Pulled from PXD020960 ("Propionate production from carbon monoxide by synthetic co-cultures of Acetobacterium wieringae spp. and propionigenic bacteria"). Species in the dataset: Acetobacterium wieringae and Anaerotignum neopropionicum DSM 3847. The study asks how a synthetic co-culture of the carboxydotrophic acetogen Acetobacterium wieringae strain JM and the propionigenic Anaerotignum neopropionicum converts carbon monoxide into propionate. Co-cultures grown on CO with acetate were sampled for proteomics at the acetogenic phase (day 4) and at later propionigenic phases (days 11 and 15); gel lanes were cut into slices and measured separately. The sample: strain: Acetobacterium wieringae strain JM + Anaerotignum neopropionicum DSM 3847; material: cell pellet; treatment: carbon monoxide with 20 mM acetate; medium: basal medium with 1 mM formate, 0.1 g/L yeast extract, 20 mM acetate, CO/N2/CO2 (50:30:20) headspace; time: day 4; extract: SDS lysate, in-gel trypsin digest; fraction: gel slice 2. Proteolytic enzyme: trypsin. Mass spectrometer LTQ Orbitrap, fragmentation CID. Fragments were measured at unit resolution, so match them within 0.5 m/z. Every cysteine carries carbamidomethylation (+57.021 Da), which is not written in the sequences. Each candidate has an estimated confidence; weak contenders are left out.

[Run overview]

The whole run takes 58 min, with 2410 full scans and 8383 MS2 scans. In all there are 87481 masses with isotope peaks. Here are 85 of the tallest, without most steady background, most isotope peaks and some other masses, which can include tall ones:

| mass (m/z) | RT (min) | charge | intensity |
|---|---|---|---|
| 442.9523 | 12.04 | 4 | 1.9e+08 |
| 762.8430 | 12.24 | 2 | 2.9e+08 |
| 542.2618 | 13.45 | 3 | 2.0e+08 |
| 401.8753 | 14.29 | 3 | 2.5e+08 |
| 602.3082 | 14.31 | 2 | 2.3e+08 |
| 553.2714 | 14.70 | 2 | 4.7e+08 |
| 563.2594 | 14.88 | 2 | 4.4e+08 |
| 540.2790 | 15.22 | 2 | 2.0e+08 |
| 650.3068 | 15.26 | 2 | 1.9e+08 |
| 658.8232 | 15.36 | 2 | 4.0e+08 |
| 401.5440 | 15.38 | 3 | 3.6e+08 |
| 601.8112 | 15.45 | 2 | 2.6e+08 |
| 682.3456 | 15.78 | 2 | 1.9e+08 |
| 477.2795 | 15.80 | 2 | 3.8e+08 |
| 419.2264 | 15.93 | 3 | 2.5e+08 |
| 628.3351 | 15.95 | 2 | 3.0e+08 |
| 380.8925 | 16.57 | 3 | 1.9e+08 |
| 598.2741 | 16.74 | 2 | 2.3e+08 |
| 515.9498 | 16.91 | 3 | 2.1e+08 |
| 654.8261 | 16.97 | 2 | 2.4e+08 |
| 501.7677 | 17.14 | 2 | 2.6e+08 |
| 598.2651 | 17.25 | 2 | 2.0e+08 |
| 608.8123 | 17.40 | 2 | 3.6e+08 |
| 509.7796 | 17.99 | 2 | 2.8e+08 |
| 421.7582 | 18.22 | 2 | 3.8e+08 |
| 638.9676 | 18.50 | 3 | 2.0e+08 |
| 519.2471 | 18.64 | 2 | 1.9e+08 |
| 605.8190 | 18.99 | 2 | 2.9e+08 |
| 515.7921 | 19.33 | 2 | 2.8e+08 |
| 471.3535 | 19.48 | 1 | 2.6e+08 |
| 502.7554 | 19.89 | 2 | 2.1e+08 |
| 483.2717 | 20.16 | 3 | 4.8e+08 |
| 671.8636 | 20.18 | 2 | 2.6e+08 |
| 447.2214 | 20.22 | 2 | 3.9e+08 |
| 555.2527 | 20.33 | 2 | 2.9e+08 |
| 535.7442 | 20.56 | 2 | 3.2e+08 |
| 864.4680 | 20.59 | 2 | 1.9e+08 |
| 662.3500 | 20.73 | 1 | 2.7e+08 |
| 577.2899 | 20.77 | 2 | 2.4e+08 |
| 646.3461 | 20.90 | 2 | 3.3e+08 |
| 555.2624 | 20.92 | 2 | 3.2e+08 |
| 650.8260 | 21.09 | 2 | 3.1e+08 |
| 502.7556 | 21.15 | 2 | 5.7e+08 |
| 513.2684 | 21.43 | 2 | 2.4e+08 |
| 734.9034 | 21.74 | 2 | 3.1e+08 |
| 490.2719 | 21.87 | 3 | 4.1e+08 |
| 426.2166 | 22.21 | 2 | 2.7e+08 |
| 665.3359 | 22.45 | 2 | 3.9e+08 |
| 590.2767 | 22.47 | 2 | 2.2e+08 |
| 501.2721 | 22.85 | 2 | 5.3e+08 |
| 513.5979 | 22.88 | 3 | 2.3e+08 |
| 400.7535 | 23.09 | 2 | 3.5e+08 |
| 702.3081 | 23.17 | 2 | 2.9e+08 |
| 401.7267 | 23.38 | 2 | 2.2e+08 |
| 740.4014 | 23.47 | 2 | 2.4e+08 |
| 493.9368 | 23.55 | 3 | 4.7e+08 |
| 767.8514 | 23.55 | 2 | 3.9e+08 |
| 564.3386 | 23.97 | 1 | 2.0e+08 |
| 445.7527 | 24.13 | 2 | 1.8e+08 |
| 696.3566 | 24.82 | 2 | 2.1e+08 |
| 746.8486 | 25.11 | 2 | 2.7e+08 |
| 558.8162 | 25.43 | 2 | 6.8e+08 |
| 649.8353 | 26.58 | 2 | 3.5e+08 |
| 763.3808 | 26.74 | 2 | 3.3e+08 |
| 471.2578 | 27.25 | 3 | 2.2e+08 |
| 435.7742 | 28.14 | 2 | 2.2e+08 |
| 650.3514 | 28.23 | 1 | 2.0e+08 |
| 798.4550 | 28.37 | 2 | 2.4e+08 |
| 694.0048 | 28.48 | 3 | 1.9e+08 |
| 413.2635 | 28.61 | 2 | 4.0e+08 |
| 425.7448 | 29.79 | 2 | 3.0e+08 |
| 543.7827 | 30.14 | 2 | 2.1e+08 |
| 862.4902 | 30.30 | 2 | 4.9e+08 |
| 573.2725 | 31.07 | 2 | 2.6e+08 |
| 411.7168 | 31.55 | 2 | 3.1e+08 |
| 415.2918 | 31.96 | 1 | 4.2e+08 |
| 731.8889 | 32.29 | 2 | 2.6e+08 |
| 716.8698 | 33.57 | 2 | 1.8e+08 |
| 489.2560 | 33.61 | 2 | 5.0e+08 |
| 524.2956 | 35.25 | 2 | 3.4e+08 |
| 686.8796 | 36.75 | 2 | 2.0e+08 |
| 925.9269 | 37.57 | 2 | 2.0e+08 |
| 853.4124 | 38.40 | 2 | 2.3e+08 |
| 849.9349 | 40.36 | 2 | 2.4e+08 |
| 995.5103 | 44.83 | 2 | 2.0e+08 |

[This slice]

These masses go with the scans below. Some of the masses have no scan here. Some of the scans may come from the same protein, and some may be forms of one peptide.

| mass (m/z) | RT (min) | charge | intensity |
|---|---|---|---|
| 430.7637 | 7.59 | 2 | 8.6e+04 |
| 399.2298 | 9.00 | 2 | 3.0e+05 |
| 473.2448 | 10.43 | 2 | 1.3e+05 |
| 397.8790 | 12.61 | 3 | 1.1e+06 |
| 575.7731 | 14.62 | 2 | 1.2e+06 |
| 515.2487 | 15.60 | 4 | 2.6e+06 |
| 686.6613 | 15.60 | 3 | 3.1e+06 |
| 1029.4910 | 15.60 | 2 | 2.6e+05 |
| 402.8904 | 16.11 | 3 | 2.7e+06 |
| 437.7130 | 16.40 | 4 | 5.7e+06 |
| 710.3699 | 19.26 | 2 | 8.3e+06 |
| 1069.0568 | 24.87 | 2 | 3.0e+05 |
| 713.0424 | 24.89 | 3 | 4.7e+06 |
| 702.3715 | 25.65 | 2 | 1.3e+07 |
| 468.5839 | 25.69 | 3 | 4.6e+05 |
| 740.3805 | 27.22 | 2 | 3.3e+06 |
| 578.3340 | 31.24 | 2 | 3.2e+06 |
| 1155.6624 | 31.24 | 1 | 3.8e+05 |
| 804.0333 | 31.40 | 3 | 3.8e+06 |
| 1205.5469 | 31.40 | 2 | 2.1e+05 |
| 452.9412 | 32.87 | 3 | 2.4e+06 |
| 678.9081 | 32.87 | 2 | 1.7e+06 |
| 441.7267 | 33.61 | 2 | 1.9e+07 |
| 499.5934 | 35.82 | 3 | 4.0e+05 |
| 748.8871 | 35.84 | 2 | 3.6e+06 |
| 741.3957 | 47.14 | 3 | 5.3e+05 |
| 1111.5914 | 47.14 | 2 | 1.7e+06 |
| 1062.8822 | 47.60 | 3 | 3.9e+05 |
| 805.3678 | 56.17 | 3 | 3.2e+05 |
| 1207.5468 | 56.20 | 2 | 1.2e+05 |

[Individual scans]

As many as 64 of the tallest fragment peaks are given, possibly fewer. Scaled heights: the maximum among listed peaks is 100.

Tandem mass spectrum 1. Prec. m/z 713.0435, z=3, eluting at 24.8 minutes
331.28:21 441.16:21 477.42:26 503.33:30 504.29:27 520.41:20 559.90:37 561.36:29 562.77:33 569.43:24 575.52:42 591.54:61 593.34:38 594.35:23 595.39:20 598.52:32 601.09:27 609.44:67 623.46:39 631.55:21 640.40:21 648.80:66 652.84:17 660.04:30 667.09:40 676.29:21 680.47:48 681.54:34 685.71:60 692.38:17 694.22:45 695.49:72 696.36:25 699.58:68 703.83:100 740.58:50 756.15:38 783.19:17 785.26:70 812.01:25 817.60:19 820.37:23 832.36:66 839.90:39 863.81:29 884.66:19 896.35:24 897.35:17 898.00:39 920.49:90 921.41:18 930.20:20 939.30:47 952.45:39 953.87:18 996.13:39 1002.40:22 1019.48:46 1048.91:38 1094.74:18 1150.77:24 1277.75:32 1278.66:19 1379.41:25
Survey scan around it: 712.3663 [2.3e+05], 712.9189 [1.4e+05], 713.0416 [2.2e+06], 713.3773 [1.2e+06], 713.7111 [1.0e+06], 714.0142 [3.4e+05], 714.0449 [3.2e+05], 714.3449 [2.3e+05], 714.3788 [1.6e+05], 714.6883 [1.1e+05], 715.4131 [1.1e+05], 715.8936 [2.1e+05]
Peptide candidates:
* KAIGAGAGNPPALVDETADIEK - 0.99
Peak identities: 575.52 y5 | 676.29 y6 +T | 920.49 y8 +DE | 1019.48 y9 +V | 699.58 y13++ | 785.26 y15++ +GN | 884.66 y18++ +AGA | 569.43 b7 | 740.58 b9 +GN | 503.33 b12++ +PPA | 559.90 b13++ +L | 609.44 b14++ +V | 667.09 b15++ +D | 817.60 b18++ +ETA | 996.13 b21++ +DIE | 820.37 y16++ or b10-NH3 | 921.41 y8 13C

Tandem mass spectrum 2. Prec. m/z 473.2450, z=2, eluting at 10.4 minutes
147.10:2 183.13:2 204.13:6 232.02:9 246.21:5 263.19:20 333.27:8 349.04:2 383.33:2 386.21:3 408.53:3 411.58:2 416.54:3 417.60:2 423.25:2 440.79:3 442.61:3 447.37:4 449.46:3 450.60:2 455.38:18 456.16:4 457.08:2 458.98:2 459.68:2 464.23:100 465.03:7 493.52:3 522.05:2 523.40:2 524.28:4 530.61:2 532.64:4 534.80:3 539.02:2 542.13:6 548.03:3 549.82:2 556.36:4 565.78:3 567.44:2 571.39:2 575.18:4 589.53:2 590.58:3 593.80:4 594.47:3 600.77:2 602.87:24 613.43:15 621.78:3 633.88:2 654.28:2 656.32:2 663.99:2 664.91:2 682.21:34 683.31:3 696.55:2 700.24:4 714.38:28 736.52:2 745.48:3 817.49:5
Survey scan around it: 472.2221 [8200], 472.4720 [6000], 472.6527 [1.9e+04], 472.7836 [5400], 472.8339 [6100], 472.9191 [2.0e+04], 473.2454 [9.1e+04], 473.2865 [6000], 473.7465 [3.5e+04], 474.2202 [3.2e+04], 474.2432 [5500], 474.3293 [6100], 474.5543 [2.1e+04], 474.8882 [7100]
Peptide candidates:
* CATGGPGVVK - 0.99
Peak identities: 246.21 y2 +VK | 556.36 y6 | 613.43 y7 +G | 714.38 y8 +T | 232.02 b2 +CA | 333.27 b3 +T | 447.37 b5 +GG | 700.24 b8 +PGV | 682.21 b8-H2O | 204.13 a2 | 464.23 p-H2O++ | 683.31 b8-H2O 13C

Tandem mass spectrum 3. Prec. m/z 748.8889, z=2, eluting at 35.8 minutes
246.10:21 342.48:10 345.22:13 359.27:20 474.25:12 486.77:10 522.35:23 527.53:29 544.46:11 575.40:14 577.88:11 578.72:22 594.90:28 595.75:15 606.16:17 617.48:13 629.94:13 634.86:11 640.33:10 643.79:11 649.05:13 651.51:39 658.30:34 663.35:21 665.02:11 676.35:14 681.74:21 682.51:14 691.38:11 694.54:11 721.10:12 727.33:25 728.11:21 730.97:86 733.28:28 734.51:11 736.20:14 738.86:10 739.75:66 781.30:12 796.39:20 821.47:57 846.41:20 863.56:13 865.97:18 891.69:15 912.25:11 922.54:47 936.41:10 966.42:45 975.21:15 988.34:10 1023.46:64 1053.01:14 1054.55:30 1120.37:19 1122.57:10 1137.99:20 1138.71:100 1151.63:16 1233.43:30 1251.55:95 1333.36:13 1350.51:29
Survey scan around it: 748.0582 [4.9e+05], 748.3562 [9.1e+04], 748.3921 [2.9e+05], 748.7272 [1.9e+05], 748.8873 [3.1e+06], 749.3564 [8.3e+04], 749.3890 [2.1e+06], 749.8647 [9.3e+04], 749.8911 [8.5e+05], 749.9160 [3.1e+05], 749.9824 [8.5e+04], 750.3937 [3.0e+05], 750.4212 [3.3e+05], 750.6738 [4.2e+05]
Peptide candidates:
* MNIDTTGIEYIVK - 0.99
Peak identities: 522.35 y4 | 651.51 y5 +E | 821.47 y7 +GI | 922.54 y8 +T | 1023.46 y9 +T | 1138.71 y10 +D | 474.25 b4 | 575.40 b5 +T | 676.35 b6 +T | 733.28 b7 +G | 846.41 b8 +I | 1350.51 b12 | 658.30 b6-H2O | 246.10 b2 or y2 | 359.27 y3 or b3 | 1251.55 y11 or b11 | 739.75 p-H2O++

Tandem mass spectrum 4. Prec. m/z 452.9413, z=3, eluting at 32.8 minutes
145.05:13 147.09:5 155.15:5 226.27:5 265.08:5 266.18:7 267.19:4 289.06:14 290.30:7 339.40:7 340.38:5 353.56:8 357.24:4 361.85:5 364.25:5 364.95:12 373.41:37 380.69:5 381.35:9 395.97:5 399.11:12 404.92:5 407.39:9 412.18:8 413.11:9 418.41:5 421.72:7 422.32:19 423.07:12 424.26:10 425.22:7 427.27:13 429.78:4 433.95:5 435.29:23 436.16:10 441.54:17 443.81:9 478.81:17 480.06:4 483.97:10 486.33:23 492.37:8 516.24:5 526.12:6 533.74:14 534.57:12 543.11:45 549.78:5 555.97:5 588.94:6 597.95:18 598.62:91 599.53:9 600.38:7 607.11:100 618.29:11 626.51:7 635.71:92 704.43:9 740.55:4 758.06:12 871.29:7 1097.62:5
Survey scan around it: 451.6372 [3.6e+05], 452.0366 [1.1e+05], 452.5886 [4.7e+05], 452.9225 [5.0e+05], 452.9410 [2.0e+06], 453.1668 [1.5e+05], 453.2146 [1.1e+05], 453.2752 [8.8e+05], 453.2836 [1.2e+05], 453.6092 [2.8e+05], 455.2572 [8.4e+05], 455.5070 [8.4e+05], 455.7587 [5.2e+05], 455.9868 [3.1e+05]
Peptide candidates:
* SGQEIDKLLILK - 0.99
Peak identities: 147.09 y1 +K | 373.41 y3 +IL | 486.33 y4 +L | 364.25 y6++ +KL | 421.72 y7++ +D | 478.81 y8++ +I | 543.11 y9++ +E | 607.11 y10++ +Q | 635.71 y11++ +G | 145.05 b2 +SG | 871.29 b8 | 1097.62 b10 +LI | 427.27 b8-H2O++ | 483.97 b9-H2O++

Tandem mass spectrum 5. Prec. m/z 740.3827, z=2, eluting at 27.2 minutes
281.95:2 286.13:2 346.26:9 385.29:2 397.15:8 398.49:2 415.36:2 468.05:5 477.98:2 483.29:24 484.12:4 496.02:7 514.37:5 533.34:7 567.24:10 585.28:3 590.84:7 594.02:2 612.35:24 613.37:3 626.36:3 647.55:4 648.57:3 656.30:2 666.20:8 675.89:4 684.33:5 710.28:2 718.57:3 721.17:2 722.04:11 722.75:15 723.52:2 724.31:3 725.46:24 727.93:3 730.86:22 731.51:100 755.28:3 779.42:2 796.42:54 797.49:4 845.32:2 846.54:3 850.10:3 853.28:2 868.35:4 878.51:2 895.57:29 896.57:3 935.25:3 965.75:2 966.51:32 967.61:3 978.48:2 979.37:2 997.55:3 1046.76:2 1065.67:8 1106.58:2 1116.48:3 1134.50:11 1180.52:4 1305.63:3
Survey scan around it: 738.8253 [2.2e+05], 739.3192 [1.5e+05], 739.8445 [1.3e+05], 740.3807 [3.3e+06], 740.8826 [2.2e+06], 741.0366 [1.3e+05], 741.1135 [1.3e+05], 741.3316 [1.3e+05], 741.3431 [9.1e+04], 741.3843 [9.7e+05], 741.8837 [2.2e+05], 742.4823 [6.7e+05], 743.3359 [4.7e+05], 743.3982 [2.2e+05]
Peptide candidates:
* EGIDVAVALEHGNR - 0.99
Peak identities: 346.26 y3 +GNR | 483.29 y4 +H | 612.35 y5 +E | 725.46 y6 +L | 796.42 y7 +A | 895.57 y8 +V | 966.51 y9 +A | 1065.67 y10 +V | 533.34 y10++ | 590.84 y11++ +D | 647.55 y12++ +I | 675.89 y13++ +G | 415.36 b4 | 514.37 b5 +V | 585.28 b6 +A | 684.33 b7 +V | 997.55 b10 +ALE | 1134.50 b11 +H | 1305.63 b13 +GN | 779.42 y7-NH3 | 878.51 y8-NH3 | 397.15 b4-H2O | 567.24 b6-H2O | 731.51 p-H2O++ | 484.12 y4 13C | 613.37 y5 13C | 797.49 y7 13C | 896.57 y8 13C | 967.61 y9 13C

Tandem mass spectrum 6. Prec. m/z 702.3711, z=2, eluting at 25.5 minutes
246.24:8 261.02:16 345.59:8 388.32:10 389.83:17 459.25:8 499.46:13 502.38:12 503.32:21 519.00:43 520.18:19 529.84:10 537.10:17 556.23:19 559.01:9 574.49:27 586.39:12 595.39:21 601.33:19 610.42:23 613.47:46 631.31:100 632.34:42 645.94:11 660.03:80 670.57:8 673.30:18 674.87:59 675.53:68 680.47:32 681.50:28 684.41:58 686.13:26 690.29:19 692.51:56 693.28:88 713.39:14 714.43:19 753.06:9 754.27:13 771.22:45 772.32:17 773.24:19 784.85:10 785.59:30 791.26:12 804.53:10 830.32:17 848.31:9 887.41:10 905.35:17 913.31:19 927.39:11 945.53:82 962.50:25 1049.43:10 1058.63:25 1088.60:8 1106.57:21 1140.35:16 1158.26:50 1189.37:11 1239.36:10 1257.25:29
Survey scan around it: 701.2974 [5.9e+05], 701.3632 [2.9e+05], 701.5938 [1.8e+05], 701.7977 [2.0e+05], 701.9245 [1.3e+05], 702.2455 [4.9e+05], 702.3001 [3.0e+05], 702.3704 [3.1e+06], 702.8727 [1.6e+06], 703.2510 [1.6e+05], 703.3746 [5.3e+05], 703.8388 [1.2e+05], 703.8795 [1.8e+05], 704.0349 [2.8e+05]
Compared with scan 2, this peptide measures about 458.25 Da heavier. Recurring here: scan 2's y2, y6, y7 and y8. Shifted by that mass: scan 2's b2 to 690.29 (b6 here), b3 to 791.26 (b7 here), b5 to 905.35 (b9 here).
Peptide candidates:
* ITMLCATGGPGVVK - 0.99
Peak identities: 246.24 y2 +VK | 345.59 y3 +V | 499.46 y5 +PG | 556.23 y6 +G | 613.47 y7 +G | 714.43 y8 +T | 785.59 y9 +A | 945.53 y10 +C | 1058.63 y11 +L | 529.84 y11++ | 645.94 y13++ +TM | 459.25 b4 | 690.29 b6 +CA | 791.26 b7 +T | 848.31 b8 +G | 905.35 b9 +G | 601.33 b5-H2O | 830.32 b8-H2O | 887.41 b9-H2O | 595.39 y12++ or y7-H2O | 693.28 p-H2O++

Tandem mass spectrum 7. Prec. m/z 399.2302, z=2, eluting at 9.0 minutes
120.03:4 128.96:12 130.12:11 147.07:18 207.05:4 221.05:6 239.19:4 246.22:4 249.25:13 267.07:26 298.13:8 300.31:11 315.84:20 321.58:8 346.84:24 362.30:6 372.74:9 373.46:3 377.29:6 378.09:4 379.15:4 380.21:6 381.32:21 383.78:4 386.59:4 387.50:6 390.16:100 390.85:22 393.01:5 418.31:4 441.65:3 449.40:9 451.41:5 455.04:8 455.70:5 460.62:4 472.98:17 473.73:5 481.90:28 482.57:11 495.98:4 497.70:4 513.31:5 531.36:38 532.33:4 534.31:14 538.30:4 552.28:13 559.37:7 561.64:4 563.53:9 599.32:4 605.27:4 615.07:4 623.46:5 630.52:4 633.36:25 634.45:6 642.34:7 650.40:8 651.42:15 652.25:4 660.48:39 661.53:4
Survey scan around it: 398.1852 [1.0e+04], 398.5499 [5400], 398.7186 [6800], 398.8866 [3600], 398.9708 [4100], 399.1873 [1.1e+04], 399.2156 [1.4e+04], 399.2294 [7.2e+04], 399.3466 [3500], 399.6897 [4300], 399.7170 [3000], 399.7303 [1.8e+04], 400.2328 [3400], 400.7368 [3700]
Peptide candidates:
* HELATVK - 0.99
Peak identities: 147.07 y1 +K | 246.22 y2 +V | 418.31 y4 +AT | 531.36 y5 +L | 660.48 y6 +E | 267.07 b2 +HE | 380.21 b3 +L | 552.28 b5 +AT | 651.42 b6 +V | 513.31 y5-H2O | 642.34 y6-H2O | 534.31 b5-H2O | 633.36 b6-H2O | 239.19 a2 | 390.16 p-H2O++ | 532.33 y5 13C | 634.45 b6-H2O 13C | 652.25 b6 13C | 661.53 y6 13C

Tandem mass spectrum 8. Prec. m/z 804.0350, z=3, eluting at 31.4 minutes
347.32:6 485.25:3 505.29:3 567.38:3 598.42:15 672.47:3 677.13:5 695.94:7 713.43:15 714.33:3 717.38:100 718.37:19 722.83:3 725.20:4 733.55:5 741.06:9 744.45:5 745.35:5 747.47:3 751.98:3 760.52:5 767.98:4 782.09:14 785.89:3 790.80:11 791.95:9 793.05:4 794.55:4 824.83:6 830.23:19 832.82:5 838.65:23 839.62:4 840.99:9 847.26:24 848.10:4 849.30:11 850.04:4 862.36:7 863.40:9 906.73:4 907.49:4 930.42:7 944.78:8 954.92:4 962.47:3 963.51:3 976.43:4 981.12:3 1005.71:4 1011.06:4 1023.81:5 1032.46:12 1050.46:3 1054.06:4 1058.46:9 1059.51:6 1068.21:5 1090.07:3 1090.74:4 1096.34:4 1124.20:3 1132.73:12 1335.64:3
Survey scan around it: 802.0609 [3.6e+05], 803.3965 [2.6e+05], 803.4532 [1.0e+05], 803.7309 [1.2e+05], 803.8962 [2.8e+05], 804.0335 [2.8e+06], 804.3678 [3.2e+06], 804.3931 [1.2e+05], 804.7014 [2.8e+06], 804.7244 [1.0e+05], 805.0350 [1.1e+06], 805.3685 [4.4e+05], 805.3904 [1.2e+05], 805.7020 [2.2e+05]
Peptide candidates:
* AGKDIIDGCCFDNNLPCIAEK - 0.99
Peak identities: 347.32 y3 +AEK | 717.38 y6 +PCI | 830.23 y7 +L | 1058.46 y9 +NN | 741.06 y12++ +CFD | 849.30 y14++ +GC | 963.51 y16++ +ID | 485.25 b5 | 598.42 b6 +I | 713.43 b7 +D | 930.42 b9 +GC | 790.80 b14++ | 847.26 b15++ +L | 1032.46 b18++ +PCI | 782.09 b14-H2O++ | 838.65 b15-H2O++ | 1132.73 b20++ or y19-H2O++ | 714.33 b7 13C | 718.37 y6 13C | 1059.51 y9 13C

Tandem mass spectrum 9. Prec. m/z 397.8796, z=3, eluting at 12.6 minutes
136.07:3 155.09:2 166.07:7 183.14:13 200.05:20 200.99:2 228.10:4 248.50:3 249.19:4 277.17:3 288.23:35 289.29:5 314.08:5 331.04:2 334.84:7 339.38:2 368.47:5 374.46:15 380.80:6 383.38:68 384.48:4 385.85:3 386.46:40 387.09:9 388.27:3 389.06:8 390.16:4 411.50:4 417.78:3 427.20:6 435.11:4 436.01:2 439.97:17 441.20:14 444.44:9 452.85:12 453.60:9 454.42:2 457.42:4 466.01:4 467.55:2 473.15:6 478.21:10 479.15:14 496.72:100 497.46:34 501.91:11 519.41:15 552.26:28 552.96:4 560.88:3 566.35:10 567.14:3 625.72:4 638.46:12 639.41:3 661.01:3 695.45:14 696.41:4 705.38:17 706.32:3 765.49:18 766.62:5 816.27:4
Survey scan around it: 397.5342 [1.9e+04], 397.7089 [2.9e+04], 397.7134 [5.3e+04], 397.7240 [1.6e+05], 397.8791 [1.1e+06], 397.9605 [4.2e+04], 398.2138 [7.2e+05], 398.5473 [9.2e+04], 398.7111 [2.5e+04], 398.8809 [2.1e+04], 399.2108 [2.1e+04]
Peptide candidates:
* AQNIPHQDLR - 0.99
Peak identities: 288.23 y2 +LR | 334.84 y5++ +HQD | 765.49 y6 +P | 383.38 y6++ | 439.97 y7++ +I | 496.72 y8++ +N | 560.88 y9++ +Q | 200.05 b2 +AQ | 314.08 b3 +N | 427.20 b4 +I | 452.85 b8++ | 183.14 b2-NH3 | 386.46 b7-H2O++ | 374.46 y9+++ or y6-H2O++ | 766.62 y6 13C

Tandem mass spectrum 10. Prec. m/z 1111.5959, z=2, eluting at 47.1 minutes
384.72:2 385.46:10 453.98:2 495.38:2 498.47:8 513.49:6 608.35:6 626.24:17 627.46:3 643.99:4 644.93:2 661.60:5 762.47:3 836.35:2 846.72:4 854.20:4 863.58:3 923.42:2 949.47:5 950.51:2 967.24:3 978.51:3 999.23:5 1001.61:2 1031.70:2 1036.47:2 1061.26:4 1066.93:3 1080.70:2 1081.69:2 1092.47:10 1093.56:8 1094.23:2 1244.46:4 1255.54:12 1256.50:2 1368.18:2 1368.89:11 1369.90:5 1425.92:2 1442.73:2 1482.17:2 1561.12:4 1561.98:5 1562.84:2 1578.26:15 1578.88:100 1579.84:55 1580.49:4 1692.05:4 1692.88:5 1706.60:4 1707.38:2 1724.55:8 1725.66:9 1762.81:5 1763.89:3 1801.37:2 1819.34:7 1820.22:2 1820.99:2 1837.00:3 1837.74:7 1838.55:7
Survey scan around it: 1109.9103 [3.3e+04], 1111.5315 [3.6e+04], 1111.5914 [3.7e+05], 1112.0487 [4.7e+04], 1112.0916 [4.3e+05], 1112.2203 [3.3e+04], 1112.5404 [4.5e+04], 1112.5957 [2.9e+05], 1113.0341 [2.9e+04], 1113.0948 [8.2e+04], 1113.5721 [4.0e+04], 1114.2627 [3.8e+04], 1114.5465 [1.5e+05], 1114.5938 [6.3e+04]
Peptide candidates:
* TDGSVALPILYNDTTYLPLR - 0.99
Peak identities: 385.46 y3 +PLR | 498.47 y4 +L | 661.60 y5 +Y | 762.47 y6 +T | 863.58 y7 +T | 978.51 y8 +D | 1092.47 y9 +N | 1255.54 y10 +Y | 1368.89 y11 +L | 1578.88 y13 +PI | 1692.05 y14 +L | 1762.81 y15 +A | 1061.26 y19++ | 1244.46 b12 | 1724.55 b16 | 1837.74 b17 +L | 626.24 b7-H2O | 949.47 b10-H2O | 1442.73 b14-H2O | 950.51 b10-H2O 13C | 1093.56 y9 13C | 1256.50 y10 13C | 1369.90 y11 13C | 1579.84 y13 13C | 1692.88 y14 13C | 1725.66 b16 13C | 1763.89 y15 13C | 1838.55 b17 13C

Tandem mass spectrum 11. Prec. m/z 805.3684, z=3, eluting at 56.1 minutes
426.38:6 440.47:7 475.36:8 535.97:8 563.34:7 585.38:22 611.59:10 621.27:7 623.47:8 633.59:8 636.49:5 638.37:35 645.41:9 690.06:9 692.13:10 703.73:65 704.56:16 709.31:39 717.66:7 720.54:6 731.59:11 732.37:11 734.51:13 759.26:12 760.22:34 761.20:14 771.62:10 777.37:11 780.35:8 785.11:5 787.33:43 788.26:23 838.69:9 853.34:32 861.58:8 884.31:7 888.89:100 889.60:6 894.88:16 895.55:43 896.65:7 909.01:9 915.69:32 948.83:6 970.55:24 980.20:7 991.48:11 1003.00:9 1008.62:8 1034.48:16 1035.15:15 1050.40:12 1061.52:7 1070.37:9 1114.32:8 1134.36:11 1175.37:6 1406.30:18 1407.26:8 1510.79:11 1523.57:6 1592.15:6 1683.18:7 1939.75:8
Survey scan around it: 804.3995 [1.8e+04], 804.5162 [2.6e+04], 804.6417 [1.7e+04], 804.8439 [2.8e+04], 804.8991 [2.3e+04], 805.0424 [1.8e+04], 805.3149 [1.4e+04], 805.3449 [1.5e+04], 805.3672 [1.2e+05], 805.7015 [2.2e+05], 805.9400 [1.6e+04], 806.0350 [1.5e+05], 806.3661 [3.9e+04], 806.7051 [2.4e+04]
Peptide candidates:
* DGELGIFNDMENAIDAAYEAQK - 0.90
Peak identities: 475.36 y4 | 638.37 y5 +Y | 709.31 y6 +A | 780.35 y7 +A | 895.55 y8 +D | 1008.62 y9 +I | 785.11 y14++ | 915.69 y16++ +FN | 585.38 b6 | 611.59 b11++ | 703.73 b13++ +NA | 760.22 b14++ +I | 853.34 b16++ +DA | 888.89 b17++ +A | 1939.75 b18 +Y | 970.55 b18++ | 1035.15 b19++ +E | 1070.37 b20++ +A | 1134.36 b21++ +Q | 621.27 y5-NH3 | 991.48 y9-NH3 or y18-H2O++ | 896.65 y8 13C

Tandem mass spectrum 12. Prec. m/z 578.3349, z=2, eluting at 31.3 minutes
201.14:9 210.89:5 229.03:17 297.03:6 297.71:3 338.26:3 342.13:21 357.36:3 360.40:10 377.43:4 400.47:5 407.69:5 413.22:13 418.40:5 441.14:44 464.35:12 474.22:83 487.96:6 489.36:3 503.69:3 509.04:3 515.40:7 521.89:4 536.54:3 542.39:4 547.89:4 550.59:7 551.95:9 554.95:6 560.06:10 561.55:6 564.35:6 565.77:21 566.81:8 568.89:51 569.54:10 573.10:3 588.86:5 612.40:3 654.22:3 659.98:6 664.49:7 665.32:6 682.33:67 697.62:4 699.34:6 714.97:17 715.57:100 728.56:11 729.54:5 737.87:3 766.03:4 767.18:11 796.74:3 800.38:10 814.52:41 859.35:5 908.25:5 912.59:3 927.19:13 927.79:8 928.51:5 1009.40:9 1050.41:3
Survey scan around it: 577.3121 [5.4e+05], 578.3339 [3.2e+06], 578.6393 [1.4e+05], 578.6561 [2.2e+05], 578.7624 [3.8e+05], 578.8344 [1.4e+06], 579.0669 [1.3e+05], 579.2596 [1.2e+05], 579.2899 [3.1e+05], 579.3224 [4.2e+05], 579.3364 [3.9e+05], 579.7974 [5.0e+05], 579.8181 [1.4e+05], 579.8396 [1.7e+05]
Peptide candidates:
* DLLVQIPETK - 0.99
Peak identities: 474.22 y4 | 715.57 y6 +QI | 814.52 y7 +V | 407.69 y7++ | 927.19 y8 +L | 464.35 y8++ | 229.03 b2 +DL | 342.13 b3 +L | 441.14 b4 +V | 682.33 b6 +QI | 1009.40 b9 +PET | 210.89 b2-H2O | 201.14 a2 | 413.22 a4 | 568.89 p-H2O++

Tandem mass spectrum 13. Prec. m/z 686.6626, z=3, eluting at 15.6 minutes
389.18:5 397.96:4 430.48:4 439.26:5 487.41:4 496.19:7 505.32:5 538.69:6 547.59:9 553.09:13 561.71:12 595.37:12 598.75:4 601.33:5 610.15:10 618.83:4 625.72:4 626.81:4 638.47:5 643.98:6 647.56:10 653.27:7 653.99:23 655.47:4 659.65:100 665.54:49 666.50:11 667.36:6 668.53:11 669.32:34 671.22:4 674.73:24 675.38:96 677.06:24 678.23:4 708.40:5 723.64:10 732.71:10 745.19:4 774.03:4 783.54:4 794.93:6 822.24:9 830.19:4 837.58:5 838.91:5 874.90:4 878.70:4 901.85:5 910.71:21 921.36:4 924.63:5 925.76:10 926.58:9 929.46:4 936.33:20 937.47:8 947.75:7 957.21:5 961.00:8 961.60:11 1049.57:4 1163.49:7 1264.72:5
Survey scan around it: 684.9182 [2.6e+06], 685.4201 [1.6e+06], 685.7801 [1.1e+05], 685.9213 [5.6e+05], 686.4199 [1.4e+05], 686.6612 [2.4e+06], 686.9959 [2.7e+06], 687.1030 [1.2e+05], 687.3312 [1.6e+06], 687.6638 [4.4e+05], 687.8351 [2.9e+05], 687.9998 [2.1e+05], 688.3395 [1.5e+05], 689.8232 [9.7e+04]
Peptide candidates:
* HTAIM[Oxidation]HSTNINNLTEM[Oxidation]AK - 0.99
Peak identities: 595.37 y5 | 708.40 y6 +L | 822.24 y7 +N | 936.33 y8 +N | 1049.57 y9 +I | 1163.49 y10 +N | 1264.72 y11 +T | 874.90 y15++ | 910.71 y16++ +A | 961.00 y17++ +T | 505.32 b9++ | 561.71 b10++ +I | 618.83 b11++ +N | 675.38 b12++ +N | 732.71 b13++ +L | 610.15 b11-H2O++ or b11-NH3++ | 723.64 b13-H2O++ or b13-NH3++ | 937.47 y8 13C

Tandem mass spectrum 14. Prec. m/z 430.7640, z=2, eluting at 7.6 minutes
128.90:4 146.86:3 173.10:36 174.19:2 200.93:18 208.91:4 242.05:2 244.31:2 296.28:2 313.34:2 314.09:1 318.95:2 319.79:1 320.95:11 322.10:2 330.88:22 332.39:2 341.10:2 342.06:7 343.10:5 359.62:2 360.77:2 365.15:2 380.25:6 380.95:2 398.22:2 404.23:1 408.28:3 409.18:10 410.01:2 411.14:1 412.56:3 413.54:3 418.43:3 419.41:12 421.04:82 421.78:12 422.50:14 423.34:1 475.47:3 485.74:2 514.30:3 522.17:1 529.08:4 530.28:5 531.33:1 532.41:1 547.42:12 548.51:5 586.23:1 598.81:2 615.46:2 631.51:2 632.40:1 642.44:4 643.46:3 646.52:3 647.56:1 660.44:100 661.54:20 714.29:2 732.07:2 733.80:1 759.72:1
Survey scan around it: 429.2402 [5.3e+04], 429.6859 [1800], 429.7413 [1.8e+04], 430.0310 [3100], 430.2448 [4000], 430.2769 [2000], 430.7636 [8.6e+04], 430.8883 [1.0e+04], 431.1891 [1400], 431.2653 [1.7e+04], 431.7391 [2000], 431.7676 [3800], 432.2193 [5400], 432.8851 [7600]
Peptide candidates:
* TVLQSGKK - 0.98
Peak identities: 332.39 y3 +GKK | 419.41 y4 +S | 547.42 y5 +Q | 660.44 y6 +L | 330.88 y6++ | 200.93 b2 +TV | 530.28 y5-NH3 | 642.44 y6-H2O | 173.10 a2 | 421.78 p-H2O++ | 531.33 y5-NH3 13C | 548.51 y5 13C | 661.54 y6 13C

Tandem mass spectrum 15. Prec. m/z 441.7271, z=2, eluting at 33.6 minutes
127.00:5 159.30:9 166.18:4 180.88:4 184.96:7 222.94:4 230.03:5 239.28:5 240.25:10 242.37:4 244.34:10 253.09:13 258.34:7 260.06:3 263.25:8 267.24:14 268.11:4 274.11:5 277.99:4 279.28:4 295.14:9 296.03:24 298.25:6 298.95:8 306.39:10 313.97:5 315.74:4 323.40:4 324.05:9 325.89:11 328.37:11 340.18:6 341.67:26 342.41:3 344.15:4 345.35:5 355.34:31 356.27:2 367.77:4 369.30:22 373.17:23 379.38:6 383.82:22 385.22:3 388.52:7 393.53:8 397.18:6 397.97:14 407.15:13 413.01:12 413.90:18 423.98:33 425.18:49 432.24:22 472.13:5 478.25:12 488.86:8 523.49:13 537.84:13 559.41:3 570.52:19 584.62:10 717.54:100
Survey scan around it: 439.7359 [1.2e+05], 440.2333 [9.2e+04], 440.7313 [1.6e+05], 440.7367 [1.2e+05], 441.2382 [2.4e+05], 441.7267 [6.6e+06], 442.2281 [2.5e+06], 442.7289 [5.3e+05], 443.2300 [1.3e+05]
Peptide candidates: unassigned

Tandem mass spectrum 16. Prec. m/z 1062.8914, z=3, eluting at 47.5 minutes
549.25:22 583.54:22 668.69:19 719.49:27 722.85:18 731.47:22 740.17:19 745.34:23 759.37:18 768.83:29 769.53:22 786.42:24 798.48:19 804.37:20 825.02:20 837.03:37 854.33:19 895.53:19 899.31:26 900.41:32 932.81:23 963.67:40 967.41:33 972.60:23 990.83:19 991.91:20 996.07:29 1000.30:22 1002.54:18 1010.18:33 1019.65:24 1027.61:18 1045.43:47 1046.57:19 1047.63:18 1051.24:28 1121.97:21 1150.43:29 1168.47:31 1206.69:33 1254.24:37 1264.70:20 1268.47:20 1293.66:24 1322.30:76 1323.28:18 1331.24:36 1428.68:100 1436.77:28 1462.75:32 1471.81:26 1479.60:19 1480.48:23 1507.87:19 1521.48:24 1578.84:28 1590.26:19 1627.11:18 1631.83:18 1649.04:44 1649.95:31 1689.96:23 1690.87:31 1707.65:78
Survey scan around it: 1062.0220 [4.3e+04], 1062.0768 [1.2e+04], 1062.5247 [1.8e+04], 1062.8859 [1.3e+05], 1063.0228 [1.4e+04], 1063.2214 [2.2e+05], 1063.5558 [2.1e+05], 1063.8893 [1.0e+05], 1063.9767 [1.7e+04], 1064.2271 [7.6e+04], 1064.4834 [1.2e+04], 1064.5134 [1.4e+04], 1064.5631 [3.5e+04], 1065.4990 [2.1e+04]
Peptide candidates:
* AILEVGGPENLIVTTAEPTIDSANTMFASPK - 0.90
Peak identities: 549.25 y5 | 895.53 y8 +NTM | 1168.47 y11 +DSA | 1479.60 y14 +PTI | 990.83 y19++ | 1331.24 y26++ | 1206.69 b12 | 1507.87 b15 +VTT | 1578.84 b16 +A | 1707.65 b17 +E | 854.33 b17++ | 1010.18 b20++ +PTI | 1254.24 b25++ | 1428.68 b28++ +MFA | 1150.43 y11-H2O | 745.34 b15-H2O++

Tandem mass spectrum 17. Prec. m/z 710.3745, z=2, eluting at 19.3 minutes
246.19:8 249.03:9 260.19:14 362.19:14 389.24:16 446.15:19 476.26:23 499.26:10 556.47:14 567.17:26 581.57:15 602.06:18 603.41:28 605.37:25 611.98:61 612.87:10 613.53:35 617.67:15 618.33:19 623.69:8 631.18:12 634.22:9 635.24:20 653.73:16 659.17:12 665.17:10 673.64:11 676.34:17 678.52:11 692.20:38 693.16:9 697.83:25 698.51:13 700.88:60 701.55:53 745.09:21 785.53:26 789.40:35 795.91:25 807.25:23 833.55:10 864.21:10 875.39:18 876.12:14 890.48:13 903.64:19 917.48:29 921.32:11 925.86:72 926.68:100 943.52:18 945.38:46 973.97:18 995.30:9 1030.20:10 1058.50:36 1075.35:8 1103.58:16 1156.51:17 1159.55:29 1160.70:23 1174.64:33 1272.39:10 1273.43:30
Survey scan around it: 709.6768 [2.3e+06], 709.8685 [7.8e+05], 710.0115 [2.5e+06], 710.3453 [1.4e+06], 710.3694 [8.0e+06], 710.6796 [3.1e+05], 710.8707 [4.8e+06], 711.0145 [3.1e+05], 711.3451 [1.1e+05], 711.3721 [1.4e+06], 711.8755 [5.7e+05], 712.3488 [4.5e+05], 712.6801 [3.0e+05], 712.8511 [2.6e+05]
Compared with scan 6, the neutral mass is about 16.01 Da heavier. Recurring here: scan 6's y2, y5, y6, y7, y9, y10 and y11. Moved by the same mass, divided by the ion's charge: scan 6's b7 to 807.25, b8 to 864.21, b9 to 921.32, y13++ to 653.73.
Peptide candidates:
* ITM[Oxidation]LCATGGPGVVK - 0.99
Peak identities: 246.19 y2 +VK | 499.26 y5 +PGV | 556.47 y6 +G | 613.53 y7 +G | 785.53 y9 +AT | 945.38 y10 +C | 1058.50 y11 +L | 603.41 y12++ +M[Oxidation] | 653.73 y13++ +T | 362.19 b3 +ITM[Oxidation] | 635.24 b5 +LC | 807.25 b7 +AT | 864.21 b8 +G | 921.32 b9 +G | 1075.35 b11 +PG | 1174.64 b12 +V | 1273.43 b13 +V | 789.40 b7-H2O | 1156.51 b12-H2O | 700.88 p-H2O++

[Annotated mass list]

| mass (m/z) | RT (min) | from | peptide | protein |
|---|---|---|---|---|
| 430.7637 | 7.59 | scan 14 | TVLQSGKK | sucD |
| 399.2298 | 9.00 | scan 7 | HELATVK | sucD |
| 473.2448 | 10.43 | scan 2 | CATGGPGVVK | sucD |
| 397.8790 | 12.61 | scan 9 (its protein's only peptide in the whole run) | AQNIPHQDLR | Rhodanese domain-containing protein (A0ABY6HK59) (rests on one peptide) |
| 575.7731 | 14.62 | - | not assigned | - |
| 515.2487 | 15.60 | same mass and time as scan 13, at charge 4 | HTAIM[Oxidation]HSTNINNLTEM[Oxidation]AK | sucD |
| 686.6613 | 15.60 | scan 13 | HTAIM[Oxidation]HSTNINNLTEM[Oxidation]AK | sucD |
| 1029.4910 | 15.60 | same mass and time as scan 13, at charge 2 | HTAIM[Oxidation]HSTNINNLTEM[Oxidation]AK | sucD |
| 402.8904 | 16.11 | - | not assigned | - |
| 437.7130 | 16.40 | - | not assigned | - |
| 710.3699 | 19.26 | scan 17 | ITM[Oxidation]LCATGGPGVVK | sucD |
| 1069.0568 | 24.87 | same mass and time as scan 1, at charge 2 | KAIGAGAGNPPALVDETADIEK | sucD |
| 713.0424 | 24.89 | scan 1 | KAIGAGAGNPPALVDETADIEK | sucD |
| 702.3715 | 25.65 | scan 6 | ITMLCATGGPGVVK | sucD |
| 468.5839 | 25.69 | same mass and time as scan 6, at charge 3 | ITMLCATGGPGVVK | sucD |
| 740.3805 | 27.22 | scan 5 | EGIDVAVALEHGNR | sucD |
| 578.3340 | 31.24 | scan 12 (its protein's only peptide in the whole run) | DLLVQIPETK | LCP family protein (A0ABY6HFA3) (rests on one peptide) |
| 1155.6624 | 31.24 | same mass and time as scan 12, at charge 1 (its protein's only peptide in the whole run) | DLLVQIPETK | LCP family protein (A0ABY6HFA3) (rests on one peptide) |
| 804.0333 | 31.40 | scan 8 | AGKDIIDGCCFDNNLPCIAEK | sucD |
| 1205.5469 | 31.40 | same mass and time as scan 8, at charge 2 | AGKDIIDGCCFDNNLPCIAEK | sucD |
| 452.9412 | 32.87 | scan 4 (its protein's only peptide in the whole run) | SGQEIDKLLILK | rlmB (rests on one peptide) |
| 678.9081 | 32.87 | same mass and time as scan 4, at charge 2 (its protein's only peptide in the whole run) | SGQEIDKLLILK | rlmB (rests on one peptide) |
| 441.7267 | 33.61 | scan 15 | not assigned | - |
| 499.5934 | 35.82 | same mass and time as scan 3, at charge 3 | MNIDTTGIEYIVK | sucD |
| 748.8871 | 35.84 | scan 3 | MNIDTTGIEYIVK | sucD |
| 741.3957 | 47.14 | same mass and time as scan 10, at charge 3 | TDGSVALPILYNDTTYLPLR | Copper amine oxidase-like N-terminal domain-containing protein (A0A136WCP2) |
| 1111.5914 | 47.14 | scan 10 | TDGSVALPILYNDTTYLPLR | Copper amine oxidase-like N-terminal domain-containing protein (A0A136WCP2) |
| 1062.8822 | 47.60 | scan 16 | AILEVGGPENLIVTTAEPTIDSANTMFASPK | sucD |
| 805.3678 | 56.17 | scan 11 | DGELGIFNDMENAIDAAYEAQK | sucD |
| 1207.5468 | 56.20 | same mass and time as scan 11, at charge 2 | DGELGIFNDMENAIDAAYEAQK | sucD |

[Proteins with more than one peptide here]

- Scans 1, 2, 3, 5, 6, 7, 8, 11, 13, 14, 16 and 17: 11 peptides of Aldehyde dehydrogenase EutE (sucD, A0A1F2PGT7). These scans cover residues 1-13, 31-52, 102-108, 186-280 and 380-411 of its 469 residues.